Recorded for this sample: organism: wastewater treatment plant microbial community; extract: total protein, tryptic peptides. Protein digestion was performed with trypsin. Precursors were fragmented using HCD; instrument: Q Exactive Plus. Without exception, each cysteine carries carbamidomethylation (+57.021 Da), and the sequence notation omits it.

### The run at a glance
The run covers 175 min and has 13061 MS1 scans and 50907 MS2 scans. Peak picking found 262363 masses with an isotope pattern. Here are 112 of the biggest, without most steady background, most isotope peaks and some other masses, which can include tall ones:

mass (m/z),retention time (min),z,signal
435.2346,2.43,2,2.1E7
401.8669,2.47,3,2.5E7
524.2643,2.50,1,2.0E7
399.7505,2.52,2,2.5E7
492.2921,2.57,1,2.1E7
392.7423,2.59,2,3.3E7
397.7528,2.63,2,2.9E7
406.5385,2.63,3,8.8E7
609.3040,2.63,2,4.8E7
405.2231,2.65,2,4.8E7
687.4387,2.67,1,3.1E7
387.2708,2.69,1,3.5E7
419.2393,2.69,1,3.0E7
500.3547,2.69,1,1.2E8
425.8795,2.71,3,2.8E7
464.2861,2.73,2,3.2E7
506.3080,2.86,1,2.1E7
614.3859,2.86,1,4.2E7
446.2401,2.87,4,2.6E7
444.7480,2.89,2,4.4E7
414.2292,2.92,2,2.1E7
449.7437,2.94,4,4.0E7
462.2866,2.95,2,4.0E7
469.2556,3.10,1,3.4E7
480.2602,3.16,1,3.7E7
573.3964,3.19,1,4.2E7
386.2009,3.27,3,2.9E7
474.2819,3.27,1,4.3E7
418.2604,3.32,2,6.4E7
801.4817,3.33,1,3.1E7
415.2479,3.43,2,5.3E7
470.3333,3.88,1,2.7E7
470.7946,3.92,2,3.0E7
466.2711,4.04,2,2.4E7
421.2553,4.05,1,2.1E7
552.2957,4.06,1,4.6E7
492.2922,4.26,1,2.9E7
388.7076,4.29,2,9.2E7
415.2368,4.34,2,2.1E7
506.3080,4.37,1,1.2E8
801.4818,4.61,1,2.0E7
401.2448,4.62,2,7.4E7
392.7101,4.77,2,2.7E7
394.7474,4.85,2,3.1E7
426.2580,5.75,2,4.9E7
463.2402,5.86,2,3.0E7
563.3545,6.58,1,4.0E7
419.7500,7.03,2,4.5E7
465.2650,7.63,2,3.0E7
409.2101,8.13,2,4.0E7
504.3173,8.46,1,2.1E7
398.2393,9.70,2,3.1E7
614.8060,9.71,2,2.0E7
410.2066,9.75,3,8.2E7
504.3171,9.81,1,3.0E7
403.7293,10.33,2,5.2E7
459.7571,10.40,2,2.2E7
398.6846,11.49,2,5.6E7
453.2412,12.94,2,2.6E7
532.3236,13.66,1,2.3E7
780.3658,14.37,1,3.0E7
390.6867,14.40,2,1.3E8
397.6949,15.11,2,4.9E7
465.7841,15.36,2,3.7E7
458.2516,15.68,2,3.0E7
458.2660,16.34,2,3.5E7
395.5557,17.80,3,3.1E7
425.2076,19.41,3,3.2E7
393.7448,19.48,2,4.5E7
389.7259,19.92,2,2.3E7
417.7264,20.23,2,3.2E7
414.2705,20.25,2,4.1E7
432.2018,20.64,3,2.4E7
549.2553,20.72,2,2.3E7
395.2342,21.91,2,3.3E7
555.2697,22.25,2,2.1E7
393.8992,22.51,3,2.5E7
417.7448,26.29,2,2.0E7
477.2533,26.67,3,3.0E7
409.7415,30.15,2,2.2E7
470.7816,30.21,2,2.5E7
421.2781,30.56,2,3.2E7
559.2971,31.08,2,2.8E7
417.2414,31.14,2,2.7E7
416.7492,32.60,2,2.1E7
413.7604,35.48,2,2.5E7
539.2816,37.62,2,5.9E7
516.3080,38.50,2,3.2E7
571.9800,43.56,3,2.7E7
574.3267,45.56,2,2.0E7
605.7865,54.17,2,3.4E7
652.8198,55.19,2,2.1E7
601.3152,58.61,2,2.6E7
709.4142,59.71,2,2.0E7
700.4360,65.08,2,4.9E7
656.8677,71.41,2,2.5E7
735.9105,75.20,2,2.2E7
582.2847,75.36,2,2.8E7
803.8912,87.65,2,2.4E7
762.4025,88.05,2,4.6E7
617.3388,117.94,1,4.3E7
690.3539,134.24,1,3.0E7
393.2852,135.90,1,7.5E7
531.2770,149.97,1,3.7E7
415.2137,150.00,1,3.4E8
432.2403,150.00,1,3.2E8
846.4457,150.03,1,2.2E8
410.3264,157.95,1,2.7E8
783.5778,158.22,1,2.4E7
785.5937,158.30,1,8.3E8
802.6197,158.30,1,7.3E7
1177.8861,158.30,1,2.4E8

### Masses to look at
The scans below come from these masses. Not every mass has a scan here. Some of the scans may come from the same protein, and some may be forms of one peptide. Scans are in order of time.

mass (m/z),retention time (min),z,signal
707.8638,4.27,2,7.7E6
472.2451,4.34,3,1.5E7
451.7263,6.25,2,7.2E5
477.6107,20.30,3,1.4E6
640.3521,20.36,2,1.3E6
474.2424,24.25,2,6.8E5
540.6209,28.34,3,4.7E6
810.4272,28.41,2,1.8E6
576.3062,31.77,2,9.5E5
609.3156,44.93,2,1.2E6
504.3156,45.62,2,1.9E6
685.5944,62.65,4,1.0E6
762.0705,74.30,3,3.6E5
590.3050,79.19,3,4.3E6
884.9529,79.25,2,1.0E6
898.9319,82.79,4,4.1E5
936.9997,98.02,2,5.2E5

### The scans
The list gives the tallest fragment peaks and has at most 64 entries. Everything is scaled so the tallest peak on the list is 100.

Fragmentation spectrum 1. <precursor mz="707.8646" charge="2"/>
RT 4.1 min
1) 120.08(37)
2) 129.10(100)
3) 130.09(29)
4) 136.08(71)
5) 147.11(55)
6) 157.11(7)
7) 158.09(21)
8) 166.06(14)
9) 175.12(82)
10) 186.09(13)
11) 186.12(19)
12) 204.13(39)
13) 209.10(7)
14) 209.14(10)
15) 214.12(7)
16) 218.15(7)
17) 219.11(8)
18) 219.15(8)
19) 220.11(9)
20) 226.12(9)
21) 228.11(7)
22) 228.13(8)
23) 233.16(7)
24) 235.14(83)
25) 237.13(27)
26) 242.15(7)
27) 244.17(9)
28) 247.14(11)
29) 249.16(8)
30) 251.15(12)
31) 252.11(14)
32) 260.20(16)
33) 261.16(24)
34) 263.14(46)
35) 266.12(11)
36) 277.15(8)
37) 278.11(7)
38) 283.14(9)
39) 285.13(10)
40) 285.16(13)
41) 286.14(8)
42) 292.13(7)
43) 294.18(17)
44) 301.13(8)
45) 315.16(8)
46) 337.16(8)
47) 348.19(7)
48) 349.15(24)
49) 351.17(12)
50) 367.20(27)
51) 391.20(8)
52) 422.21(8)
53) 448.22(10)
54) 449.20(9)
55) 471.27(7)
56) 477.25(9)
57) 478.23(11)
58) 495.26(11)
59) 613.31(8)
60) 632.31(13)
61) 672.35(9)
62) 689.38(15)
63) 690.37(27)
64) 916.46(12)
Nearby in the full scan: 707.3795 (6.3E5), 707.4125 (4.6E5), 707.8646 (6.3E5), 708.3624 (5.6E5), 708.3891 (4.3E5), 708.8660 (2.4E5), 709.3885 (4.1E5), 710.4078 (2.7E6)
Possible identities:
- YVVHNVAHQYGK 0.99
Protein: Glutamine synthetase (ACCUM_2337, A0A5S4EI63, Candidatus Accumulibacter)
Annotation: {"129.10": "y1-18", "130.09": "y1-17", "136.08": "Imm-Y", "147.11": "y1", "186.12": "y2-18", "204.13": "y2", "235.14": "a2", "263.14": "b2", "337.16": "internal AHQ", "349.15": "internal QYG", "367.20": "y3", "422.21": "internal HNVA", "477.25": "y4-18", "478.23": "y4-17", "495.26": "y4", "613.31": "b5", "632.31": "y5", "916.46": "y8"}

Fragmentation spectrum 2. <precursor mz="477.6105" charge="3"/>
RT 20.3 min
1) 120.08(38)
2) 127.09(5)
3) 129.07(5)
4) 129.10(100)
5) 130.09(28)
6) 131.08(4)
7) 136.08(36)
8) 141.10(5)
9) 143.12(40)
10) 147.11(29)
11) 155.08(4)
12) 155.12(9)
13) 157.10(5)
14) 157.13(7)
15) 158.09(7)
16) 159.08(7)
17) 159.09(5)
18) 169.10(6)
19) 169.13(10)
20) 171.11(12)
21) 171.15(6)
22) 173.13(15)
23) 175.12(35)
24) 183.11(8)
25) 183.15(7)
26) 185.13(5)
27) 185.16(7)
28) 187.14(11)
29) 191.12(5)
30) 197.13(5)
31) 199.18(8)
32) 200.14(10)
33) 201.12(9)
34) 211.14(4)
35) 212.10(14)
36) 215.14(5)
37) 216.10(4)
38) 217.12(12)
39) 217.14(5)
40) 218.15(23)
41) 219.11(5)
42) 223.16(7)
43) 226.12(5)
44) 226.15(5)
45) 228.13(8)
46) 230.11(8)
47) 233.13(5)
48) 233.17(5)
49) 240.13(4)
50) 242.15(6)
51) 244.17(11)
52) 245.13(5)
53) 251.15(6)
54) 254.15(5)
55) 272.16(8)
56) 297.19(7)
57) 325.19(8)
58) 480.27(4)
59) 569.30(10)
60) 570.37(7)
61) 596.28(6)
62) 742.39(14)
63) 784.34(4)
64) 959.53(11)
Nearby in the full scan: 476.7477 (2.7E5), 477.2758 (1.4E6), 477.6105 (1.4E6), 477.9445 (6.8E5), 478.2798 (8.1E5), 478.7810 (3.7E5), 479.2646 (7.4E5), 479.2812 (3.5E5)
Possible identities:
- KAGTIPYLRPDAK selected as M+1 0.80
Protein: S-adenosylmethionine synthase (metK, R4Z240, Candidatus Neomicrothrix), if the peptide is right
Annotation: {"120.08": "b3-18^2", "129.10": "y1-18", "130.09": "y1-17", "136.08": "Imm-Y", "147.11": "y1", "183.11": "b2-17", "200.14": "b2", "201.12": "y2-17", "212.10": "internal AGT-18", "218.15": "y2", "230.11": "internal AGT", "240.13": "b3-17", "254.15": "internal GTI-18", "272.16": "internal GTI", "480.27": "y8^2", "569.30": "y5-17", "742.39": "internal PYLRPD", "959.53": "y8"}

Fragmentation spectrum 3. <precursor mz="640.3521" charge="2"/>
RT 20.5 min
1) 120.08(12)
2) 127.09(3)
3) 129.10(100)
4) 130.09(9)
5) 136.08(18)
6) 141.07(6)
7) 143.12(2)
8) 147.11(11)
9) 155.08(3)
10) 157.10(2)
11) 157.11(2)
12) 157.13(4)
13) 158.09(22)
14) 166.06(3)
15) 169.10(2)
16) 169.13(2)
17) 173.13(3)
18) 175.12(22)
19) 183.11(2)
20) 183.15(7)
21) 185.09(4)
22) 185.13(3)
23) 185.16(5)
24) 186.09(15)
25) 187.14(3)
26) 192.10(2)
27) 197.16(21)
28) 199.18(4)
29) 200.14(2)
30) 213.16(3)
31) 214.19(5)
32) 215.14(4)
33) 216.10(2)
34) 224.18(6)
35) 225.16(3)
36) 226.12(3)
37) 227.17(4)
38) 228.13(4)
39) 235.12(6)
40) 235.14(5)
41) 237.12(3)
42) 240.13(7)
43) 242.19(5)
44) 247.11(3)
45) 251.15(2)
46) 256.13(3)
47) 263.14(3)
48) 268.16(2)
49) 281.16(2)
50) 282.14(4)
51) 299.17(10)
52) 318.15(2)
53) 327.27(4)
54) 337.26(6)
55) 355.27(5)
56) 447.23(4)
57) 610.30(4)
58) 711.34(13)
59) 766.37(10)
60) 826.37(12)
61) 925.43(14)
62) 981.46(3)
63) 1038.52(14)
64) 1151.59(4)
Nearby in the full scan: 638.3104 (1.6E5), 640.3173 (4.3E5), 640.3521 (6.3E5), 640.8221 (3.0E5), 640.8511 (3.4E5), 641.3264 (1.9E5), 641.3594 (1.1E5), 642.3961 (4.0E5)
Possible identities:
- KIIVDTYGGSAR 0.99
Protein: S-adenosylmethionine synthase (metK, R4Z240, Candidatus Neomicrothrix)
Annotation: {"136.08": "Imm-Y", "157.11": "y1-18", "158.09": "y1-17", "175.12": "y1", "214.19": "a2", "216.10": "internal GSA", "224.18": "b2-18", "225.16": "b2-17", "242.19": "b2", "327.27": "a3", "337.26": "b3-18", "355.27": "b3", "447.23": "y5", "610.30": "y6", "711.34": "y7", "826.37": "y8", "925.43": "y9", "1038.52": "y10"}

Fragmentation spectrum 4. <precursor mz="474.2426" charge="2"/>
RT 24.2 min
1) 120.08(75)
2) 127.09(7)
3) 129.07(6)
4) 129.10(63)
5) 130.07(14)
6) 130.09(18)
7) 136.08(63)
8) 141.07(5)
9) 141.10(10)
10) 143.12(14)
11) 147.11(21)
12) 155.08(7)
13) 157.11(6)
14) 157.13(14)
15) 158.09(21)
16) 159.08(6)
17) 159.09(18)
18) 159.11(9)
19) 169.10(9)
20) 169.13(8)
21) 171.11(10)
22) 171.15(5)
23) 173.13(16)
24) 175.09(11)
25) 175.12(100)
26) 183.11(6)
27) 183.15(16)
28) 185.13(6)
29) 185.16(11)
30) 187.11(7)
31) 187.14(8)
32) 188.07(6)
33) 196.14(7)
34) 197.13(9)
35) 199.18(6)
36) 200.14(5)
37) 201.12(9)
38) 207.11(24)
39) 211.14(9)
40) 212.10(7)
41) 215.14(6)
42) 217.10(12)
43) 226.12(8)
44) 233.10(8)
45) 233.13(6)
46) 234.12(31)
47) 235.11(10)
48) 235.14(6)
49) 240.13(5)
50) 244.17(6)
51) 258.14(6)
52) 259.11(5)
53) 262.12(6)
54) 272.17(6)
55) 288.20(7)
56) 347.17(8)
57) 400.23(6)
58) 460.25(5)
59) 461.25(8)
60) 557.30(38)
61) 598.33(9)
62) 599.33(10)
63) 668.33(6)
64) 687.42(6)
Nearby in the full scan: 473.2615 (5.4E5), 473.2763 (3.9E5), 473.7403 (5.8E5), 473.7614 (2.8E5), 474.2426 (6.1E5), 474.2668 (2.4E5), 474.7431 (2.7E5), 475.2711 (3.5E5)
Possible identities:
- NFQPLGDR selected as M+1 0.98
Protein: Co-chaperonin GroES (groS, D8PD20, Nitrospira defluvii)
Annotation: {"120.08": "Imm-F", "157.11": "y1-18", "158.09": "y1-17", "175.12": "y1", "234.12": "a2", "262.12": "b2", "347.17": "y3", "460.25": "y4", "557.30": "y5", "668.33": "y6-17"}

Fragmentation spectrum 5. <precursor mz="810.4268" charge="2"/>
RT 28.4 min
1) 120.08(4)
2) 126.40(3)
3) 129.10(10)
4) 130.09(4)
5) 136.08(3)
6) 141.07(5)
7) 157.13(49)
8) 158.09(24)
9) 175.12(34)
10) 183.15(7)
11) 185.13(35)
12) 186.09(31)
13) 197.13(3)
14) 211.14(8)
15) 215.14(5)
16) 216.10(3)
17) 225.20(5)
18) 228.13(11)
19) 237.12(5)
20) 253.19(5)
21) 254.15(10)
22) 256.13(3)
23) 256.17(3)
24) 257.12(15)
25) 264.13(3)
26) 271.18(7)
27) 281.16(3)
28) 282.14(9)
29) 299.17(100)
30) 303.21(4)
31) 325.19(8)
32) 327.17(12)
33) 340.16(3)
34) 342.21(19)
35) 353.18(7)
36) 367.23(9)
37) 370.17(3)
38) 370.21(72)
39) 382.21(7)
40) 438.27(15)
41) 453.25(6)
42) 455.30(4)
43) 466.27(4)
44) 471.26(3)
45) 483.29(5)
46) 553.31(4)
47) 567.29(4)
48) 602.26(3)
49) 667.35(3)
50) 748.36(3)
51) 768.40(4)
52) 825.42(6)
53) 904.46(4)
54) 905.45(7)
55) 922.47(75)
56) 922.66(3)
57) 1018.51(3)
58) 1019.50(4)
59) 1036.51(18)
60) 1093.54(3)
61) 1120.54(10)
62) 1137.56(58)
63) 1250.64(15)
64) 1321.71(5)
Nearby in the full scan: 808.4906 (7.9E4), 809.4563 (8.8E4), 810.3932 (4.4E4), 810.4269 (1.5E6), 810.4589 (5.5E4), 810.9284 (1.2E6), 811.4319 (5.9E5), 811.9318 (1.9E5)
Possible identities:
- ALNAITNPGTNSYKR 0.99
Protein: Glutamine synthetase (ACCUM_2337, A0A5S4EI63, Candidatus Accumulibacter)
Annotation: {"136.08": "Imm-Y", "157.13": "a2", "158.09": "y1-17", "175.12": "y1", "185.13": "b2", "186.09": "internal NA", "197.13": "internal IT-18", "215.14": "internal IT", "216.10": "internal TN", "228.13": "internal LN", "256.13": "internal PGT", "271.18": "a3", "281.16": "b3-18", "282.14": "b3-17", "299.17": "b3", "303.21": "y2", "342.21": "a4", "353.18": "b4-17", "370.21": "b4", "455.30": "a5", "466.27": "y3", "483.29": "b5", "553.31": "y4", "667.35": "y5", "768.40": "y6", "825.42": "y7", "904.46": "y8-18", "905.45": "y8-17", "922.47": "y8", "1018.51": "y9-18", "1019.50": "y9-17", "1036.51": "y9", "1120.54": "y10-17", "1137.56": "y10", "1250.64": "y11", "1321.71": "y12"}

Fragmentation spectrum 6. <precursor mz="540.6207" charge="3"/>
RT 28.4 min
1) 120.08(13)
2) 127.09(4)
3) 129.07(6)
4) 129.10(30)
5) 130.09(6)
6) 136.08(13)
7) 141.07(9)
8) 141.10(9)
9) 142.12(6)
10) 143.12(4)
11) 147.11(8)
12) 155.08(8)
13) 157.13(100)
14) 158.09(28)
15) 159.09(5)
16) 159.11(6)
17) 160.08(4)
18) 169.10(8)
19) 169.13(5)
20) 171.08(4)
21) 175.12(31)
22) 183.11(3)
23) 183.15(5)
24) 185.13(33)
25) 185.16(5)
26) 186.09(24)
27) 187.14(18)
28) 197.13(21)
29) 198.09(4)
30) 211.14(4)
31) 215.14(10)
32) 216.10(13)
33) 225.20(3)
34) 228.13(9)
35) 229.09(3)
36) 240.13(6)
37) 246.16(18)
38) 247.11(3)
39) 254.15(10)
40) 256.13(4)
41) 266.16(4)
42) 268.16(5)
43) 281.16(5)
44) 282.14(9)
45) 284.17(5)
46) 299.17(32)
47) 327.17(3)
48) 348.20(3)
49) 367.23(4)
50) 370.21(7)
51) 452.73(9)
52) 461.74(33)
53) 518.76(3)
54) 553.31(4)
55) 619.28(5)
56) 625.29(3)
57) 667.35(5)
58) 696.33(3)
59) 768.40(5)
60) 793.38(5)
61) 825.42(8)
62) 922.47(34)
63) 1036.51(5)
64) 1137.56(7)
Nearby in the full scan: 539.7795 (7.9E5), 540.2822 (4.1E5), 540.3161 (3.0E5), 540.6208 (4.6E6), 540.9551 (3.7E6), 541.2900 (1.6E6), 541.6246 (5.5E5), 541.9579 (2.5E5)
Same neutral mass as scan 5, at another charge and at about the same time. Recurring here: scan 5's y1, y4, y5, y6, y7, y8, y9 and y10.
Possible identities:
- ALNAITNPGTNSYKR 0.99
Protein: Glutamine synthetase (ACCUM_2337, A0A5S4EI63, Candidatus Accumulibacter)
Annotation: {"127.09": "internal PG-28", "136.08": "Imm-Y", "155.08": "internal PG", "157.13": "a2", "158.09": "y1-17", "175.12": "y1", "185.13": "b2", "186.09": "internal NA", "187.14": "internal IT-28", "197.13": "internal IT-18", "198.09": "internal TN-18", "215.14": "internal IT", "216.10": "internal TN", "228.13": "internal LN", "256.13": "internal PGT", "281.16": "b3-18", "282.14": "b3-17", "299.17": "b3", "370.21": "b4", "452.73": "y8-18^2", "461.74": "y8^2", "518.76": "y9^2", "553.31": "y4", "667.35": "y5", "768.40": "y6", "825.42": "y7", "922.47": "y8", "1036.51": "y9", "1137.56": "y10"}

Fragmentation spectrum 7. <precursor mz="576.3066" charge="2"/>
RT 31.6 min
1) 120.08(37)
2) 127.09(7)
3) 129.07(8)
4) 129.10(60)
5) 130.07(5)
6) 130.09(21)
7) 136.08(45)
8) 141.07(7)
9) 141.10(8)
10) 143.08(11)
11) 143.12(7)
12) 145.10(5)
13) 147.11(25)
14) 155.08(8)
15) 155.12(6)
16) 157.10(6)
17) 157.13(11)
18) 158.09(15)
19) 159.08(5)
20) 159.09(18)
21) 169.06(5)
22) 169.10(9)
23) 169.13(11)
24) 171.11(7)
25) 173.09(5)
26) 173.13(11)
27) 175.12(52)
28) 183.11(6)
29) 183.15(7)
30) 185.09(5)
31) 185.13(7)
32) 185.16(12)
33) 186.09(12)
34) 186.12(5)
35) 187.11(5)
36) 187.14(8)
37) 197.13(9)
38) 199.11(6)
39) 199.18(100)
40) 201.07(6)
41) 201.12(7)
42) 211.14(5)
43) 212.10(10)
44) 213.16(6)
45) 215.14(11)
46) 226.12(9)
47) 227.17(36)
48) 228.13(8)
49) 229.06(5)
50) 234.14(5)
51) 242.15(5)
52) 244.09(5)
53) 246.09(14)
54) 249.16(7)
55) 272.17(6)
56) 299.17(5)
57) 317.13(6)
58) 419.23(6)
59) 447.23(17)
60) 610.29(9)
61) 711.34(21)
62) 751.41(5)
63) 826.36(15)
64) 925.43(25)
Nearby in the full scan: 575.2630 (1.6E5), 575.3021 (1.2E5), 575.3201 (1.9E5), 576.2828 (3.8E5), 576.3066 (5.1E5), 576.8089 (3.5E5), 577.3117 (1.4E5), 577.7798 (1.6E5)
Against scan 3, the neutral mass is about 128.09 Da lighter. Shared peaks include that scan's y1, y5, y6, y7, y8 and y9. Shifted by that mass: scan 3's b3 to 227.17 (b2 here).
Possible identities:
- IIVDTYGGSAR 0.99
Protein: S-adenosylmethionine synthase (metK, R4Z240, Candidatus Neomicrothrix)
Annotation: {"136.08": "Imm-Y", "158.09": "y1-17", "175.12": "y1", "199.18": "a2", "227.17": "b2", "447.23": "y5", "610.29": "y6", "711.34": "y7", "826.36": "y8", "925.43": "y9"}

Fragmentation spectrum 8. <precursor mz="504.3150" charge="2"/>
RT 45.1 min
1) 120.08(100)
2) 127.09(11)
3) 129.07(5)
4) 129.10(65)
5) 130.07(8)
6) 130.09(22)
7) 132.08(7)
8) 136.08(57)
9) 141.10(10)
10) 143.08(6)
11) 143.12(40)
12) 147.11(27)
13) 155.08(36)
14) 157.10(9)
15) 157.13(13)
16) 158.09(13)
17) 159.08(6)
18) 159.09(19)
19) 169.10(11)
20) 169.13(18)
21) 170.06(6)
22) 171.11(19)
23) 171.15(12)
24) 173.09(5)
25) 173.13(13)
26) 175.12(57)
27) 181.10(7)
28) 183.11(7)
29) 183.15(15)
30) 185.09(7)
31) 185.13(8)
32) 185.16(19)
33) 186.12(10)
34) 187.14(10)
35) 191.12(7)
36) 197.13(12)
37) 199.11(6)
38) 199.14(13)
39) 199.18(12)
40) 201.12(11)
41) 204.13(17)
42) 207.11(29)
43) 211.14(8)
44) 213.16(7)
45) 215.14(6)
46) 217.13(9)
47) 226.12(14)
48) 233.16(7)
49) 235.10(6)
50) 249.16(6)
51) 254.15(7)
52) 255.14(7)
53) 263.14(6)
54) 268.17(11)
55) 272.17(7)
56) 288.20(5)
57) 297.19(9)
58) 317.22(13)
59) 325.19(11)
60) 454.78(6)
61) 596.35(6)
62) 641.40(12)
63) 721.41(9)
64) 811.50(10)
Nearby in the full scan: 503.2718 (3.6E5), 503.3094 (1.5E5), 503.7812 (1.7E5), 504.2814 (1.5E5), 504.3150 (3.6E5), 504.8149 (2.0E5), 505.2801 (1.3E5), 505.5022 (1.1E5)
Possible identities:
- VPGIGPAVLGK 0.90
Protein: ComE operon protein 1 (comEA, A0A080M2D9, Candidatus Accumulibacter)
Annotation: {"129.10": "y1-18", "130.09": "y1-17", "147.11": "y1", "169.13": "a2", "186.12": "y2-18", "197.13": "b2", "204.13": "y2", "254.15": "b3", "317.22": "y3", "454.78": "y10^2", "641.40": "y7", "811.50": "y9"}

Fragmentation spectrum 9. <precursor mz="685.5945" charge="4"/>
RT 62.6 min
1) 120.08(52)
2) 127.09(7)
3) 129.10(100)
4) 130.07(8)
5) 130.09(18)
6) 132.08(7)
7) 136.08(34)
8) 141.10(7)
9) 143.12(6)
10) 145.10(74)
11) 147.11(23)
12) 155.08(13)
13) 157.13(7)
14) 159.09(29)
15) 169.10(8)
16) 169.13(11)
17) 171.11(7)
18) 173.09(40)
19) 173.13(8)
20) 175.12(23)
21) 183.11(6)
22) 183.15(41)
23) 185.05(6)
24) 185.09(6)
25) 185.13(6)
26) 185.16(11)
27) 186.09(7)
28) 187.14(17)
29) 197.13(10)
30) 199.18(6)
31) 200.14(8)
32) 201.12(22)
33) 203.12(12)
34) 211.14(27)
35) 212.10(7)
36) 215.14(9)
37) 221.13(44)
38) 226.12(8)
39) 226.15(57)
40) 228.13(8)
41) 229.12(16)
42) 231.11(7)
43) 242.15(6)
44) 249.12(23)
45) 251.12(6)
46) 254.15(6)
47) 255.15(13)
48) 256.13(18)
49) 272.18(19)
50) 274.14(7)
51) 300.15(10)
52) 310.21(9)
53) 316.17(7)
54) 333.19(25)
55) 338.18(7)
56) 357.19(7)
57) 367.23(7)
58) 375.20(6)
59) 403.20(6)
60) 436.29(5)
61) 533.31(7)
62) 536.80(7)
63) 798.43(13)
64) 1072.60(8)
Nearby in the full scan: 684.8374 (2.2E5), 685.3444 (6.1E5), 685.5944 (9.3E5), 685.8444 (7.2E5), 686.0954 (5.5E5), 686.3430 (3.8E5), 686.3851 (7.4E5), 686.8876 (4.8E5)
Possible identities:
- TATFMPKPIVGDNGSGMHVHQSIWK selected as M+1 0.80
- TATFMPKPIVGDN(+0.98)GSGMHVHQSIWK 0.10
Deamidation and a 13C precursor both add about 1 Da.
Protein: Glutamine synthetase (ACCUM_2337, A0A5S4EI63, Candidatus Accumulibacter)
Annotation under the best match: {"120.08": "Imm-F", "129.10": "y1-18", "130.09": "y1-17", "145.10": "a2", "147.11": "y1", "155.08": "b2-18", "159.09": "Imm-W", "173.09": "b2", "256.13": "b3-18", "274.14": "b3", "310.21": "internal PIV", "316.17": "y2-17", "333.19": "y2", "357.19": "internal MPK", "367.23": "internal PIVG", "403.20": "b4-18", "436.29": "internal PKPI", "533.31": "y4", "798.43": "y6"}

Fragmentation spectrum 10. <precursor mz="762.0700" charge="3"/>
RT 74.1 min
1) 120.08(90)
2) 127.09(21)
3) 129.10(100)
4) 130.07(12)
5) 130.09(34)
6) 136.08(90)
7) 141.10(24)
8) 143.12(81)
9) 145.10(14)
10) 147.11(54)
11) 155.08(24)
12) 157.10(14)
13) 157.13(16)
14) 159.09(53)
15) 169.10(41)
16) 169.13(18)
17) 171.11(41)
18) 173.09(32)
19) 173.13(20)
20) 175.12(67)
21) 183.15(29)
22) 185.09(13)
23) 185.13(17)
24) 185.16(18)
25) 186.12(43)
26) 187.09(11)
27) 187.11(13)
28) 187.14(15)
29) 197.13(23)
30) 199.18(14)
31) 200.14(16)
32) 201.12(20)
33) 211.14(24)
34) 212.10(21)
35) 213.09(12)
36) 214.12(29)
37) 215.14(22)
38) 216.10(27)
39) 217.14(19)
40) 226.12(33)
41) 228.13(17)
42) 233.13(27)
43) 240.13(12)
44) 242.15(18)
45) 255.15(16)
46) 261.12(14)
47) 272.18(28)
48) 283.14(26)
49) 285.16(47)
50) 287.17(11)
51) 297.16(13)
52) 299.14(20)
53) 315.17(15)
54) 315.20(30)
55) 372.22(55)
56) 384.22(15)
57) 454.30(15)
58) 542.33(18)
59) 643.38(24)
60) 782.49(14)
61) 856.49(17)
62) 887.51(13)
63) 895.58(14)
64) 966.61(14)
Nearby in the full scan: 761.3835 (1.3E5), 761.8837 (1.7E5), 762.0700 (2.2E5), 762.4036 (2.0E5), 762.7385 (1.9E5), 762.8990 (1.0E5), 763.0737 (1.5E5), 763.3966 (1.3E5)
Possible identities:
- AVNVNTANKDELQMLTGIGPAK 0.90
Protein: ComE operon protein 1 (comEA, A0A080M2D9, Candidatus Accumulibacter)
Annotation: {"129.10": "y1-18", "130.09": "y1-17", "143.12": "a2", "147.11": "y1", "171.11": "b2", "200.14": "y2-18", "201.12": "y2-17", "226.12": "internal GPA", "228.13": "internal GIG", "285.16": "b3", "297.16": "internal VNT-18", "315.17": "internal VNT", "315.20": "y3", "372.22": "y4", "384.22": "b4", "542.33": "y6", "643.38": "y7"}

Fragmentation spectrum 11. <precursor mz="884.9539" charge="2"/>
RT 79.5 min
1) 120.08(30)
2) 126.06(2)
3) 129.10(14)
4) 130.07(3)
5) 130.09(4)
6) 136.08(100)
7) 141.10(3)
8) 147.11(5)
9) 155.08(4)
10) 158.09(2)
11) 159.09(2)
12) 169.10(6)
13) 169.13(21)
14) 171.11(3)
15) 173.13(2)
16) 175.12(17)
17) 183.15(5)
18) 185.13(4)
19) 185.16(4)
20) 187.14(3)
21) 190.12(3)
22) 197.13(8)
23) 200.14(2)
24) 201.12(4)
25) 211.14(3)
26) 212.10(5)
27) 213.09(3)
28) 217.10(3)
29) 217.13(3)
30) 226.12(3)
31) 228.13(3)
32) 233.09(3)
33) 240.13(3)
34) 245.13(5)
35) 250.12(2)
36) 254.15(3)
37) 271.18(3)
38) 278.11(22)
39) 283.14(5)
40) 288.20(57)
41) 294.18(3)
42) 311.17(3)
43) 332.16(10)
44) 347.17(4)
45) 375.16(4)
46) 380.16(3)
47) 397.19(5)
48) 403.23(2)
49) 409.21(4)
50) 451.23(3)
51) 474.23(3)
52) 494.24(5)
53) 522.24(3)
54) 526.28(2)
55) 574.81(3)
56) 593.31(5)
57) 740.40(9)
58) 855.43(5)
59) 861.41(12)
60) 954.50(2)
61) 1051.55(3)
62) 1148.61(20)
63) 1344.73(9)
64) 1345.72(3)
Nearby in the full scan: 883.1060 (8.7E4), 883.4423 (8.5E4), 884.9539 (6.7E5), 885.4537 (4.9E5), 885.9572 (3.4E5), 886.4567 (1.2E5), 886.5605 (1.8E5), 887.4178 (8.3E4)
Possible identities:
- GGYFPVPPVDSLHDIR 0.99
Protein: Glutamine synthetase (ACCUM_2337, A0A5S4EI63, Candidatus Accumulibacter)
Annotation: {"120.08": "Imm-F", "136.08": "Imm-Y", "158.09": "y1-17", "169.13": "internal PV-28", "173.13": "internal SL-28", "175.12": "y1", "197.13": "internal PV", "201.12": "internal SL", "217.13": "internal FP-28", "245.13": "internal FP", "250.12": "a3", "271.18": "y2-17", "278.11": "b3", "288.20": "y2", "294.18": "internal PVP", "403.23": "y3", "409.21": "internal PPVD", "494.24": "a5", "522.24": "b5", "526.28": "y9^2", "574.81": "y10^2", "740.40": "y6", "855.43": "y7", "954.50": "y8", "1051.55": "y9", "1148.61": "y10", "1344.73": "y12"}

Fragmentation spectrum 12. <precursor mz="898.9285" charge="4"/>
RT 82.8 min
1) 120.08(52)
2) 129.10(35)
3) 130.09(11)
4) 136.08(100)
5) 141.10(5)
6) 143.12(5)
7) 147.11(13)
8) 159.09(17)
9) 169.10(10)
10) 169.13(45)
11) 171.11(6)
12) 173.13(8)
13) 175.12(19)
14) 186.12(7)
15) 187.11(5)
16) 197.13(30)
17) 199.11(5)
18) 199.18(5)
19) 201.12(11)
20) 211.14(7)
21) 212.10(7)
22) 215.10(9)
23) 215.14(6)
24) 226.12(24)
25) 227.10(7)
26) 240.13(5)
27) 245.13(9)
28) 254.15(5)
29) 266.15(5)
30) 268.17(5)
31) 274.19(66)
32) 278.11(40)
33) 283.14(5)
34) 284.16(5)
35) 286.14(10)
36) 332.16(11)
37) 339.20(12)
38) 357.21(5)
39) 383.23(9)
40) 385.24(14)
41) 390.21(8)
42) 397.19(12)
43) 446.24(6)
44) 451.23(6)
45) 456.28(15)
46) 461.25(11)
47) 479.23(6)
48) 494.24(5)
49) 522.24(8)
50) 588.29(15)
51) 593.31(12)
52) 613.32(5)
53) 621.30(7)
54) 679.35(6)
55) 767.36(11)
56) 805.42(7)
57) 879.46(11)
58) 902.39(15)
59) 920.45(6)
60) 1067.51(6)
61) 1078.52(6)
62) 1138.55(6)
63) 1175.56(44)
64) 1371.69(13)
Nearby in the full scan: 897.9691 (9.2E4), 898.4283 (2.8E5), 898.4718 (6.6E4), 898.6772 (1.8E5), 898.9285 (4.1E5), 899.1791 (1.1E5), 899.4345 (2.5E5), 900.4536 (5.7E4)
Possible identities:
- GKEQHVTVPVSAFDEDKFEN(+0.98)GHAFDGSSIAGWK selected as M+2 0.70
- GKEQHVTVPVSAFDEDKFENGHAFDGSSIAGWK selected as M+3 0.20
Deamidation and a 13C precursor both add about 1 Da.
Protein: a variant or close relative of Glutamine synthetase (ACCUM_2337, A0A5S4EI63, Candidatus Accumulibacter)
Annotation under the best match: {"120.08": "Imm-F", "129.10": "y1-18", "130.09": "y1-17", "147.11": "y1", "159.09": "Imm-W", "169.10": "b2-17", "186.12": "b2", "390.21": "y3", "461.25": "y4", "679.35": "b6", "805.42": "y8", "879.46": "b8", "920.45": "y9", "1067.51": "y10", "1138.55": "y11"}

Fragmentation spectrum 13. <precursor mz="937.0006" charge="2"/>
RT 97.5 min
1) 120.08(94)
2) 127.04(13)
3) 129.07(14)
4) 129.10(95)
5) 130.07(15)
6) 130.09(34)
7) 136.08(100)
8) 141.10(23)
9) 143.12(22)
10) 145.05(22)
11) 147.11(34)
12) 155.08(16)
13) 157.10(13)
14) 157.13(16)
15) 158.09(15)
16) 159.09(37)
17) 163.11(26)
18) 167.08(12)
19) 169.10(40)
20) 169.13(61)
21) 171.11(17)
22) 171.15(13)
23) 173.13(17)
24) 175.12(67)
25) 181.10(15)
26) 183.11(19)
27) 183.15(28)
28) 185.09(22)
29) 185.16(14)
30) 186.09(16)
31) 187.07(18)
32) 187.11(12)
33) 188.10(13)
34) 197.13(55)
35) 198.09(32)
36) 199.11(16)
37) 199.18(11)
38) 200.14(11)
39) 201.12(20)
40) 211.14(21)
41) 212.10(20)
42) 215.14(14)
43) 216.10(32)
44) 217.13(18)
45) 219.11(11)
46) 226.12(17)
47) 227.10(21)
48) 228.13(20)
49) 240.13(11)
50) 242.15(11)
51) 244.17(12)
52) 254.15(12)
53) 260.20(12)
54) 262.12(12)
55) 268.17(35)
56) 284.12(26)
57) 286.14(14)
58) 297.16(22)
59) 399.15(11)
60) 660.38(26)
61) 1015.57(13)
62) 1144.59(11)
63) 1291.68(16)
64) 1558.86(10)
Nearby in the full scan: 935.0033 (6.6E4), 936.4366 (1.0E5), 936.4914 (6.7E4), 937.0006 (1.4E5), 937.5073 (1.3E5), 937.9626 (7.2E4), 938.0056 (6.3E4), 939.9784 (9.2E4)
Possible identities:
- NTVPVAFEGGQLPLFQR 0.90
Protein: Large ribosomal subunit protein uL15 (rplO, R4Z6S1, Candidatus Neomicrothrix)
Annotation: {"120.08": "Imm-F", "158.09": "y1-17", "175.12": "y1", "188.10": "a2", "198.09": "b2-18", "216.10": "b2", "268.17": "internal PVA", "297.16": "b3-18", "660.38": "y5", "1015.57": "y9", "1291.68": "y11"}

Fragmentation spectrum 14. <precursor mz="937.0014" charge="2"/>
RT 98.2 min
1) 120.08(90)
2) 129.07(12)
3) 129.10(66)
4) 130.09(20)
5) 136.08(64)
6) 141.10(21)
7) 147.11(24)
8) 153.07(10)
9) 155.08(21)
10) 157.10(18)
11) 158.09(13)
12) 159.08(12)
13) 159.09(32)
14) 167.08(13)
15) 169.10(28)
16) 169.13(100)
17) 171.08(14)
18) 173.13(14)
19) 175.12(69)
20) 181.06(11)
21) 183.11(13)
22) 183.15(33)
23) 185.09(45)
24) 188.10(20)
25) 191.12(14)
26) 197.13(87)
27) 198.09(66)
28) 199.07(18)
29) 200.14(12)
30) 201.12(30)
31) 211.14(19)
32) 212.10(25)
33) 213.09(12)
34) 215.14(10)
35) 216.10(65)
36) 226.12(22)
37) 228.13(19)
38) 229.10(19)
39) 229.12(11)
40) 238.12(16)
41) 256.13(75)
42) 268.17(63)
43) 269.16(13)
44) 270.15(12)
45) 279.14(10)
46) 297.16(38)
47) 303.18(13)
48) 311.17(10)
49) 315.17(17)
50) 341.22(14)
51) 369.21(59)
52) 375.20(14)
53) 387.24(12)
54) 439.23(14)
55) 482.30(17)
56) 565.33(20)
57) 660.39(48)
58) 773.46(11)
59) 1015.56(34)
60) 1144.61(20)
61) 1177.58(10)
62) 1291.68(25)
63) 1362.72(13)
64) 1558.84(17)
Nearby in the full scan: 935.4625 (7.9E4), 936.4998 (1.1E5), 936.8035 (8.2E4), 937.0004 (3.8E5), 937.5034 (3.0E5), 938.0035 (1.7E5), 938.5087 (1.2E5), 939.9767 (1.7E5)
The same precursor as scan 13. Shared peaks include that scan's b2, y1, y5, y9 and y11.
Possible identities:
- NTVPVAFEGGQLPLFQR 0.99
Protein: Large ribosomal subunit protein uL15 (rplO, R4Z6S1, Candidatus Neomicrothrix)
Annotation: {"120.08": "Imm-F", "158.09": "y1-17", "175.12": "y1", "188.10": "a2", "198.09": "b2-18", "199.07": "b2-17", "216.10": "b2", "268.17": "internal PVA", "297.16": "b3-18", "303.18": "y2", "315.17": "b3", "660.39": "y5", "773.46": "y6", "1015.56": "y9", "1144.61": "y10", "1291.68": "y11", "1362.72": "y12", "1558.84": "y14"}

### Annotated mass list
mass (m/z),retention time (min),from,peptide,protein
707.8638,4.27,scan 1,YVVHNVAHQYGK,Glutamine synthetase (A0A5S4EI63)
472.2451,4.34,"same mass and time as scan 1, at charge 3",YVVHNVAHQYGK,Glutamine synthetase (A0A5S4EI63)
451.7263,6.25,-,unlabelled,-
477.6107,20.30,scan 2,KAGTIPYLRPDAK selected as M+1 (uncertain),"metK, if the peptide is right"
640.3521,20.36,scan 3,KIIVDTYGGSAR,metK
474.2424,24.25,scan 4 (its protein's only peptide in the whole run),NFQPLGDR selected as M+1,groS (rests on one peptide)
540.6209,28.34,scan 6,ALNAITNPGTNSYKR,Glutamine synthetase (A0A5S4EI63)
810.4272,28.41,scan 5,ALNAITNPGTNSYKR,Glutamine synthetase (A0A5S4EI63)
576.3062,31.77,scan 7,IIVDTYGGSAR,metK
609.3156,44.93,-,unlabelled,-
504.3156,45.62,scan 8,VPGIGPAVLGK,comEA
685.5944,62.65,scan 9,TATFMPKPIVGDNGSGMHVHQSIWK selected as M+1 (uncertain),Glutamine synthetase (A0A5S4EI63)
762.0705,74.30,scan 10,AVNVNTANKDELQMLTGIGPAK,comEA
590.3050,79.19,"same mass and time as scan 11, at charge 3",GGYFPVPPVDSLHDIR,Glutamine synthetase (A0A5S4EI63)
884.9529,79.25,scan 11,GGYFPVPPVDSLHDIR,Glutamine synthetase (A0A5S4EI63)
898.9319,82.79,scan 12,GKEQHVTVPVSAFDEDKFEN(+0.98)GHAFDGSSIAGWK selected as M+2 (uncertain),a variant or close relative of Glutamine synthetase (A0A5S4EI63)
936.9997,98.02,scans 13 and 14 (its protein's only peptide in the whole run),NTVPVAFEGGQLPLFQR,rplO (rests on one peptide)

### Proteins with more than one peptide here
- Scans 1, 5, 6, 9, 11 and 12: 5 peptides of Glutamine synthetase (ACCUM_2337, A0A5S4EI63, Candidatus Accumulibacter) or of its close relatives.
- Scans 3 and 7: 2 peptides of S-adenosylmethionine synthase (metK, R4Z240, Candidatus Neomicrothrix). These scans cover residues 259-270 of its 398 residues. Scan 2 may belong here too.
- Scans 8 and 10: 2 peptides of ComE operon protein 1 (comEA, A0A080M2D9, Candidatus Accumulibacter). These scans cover residues 21-42 and 65-75 of its 205 residues.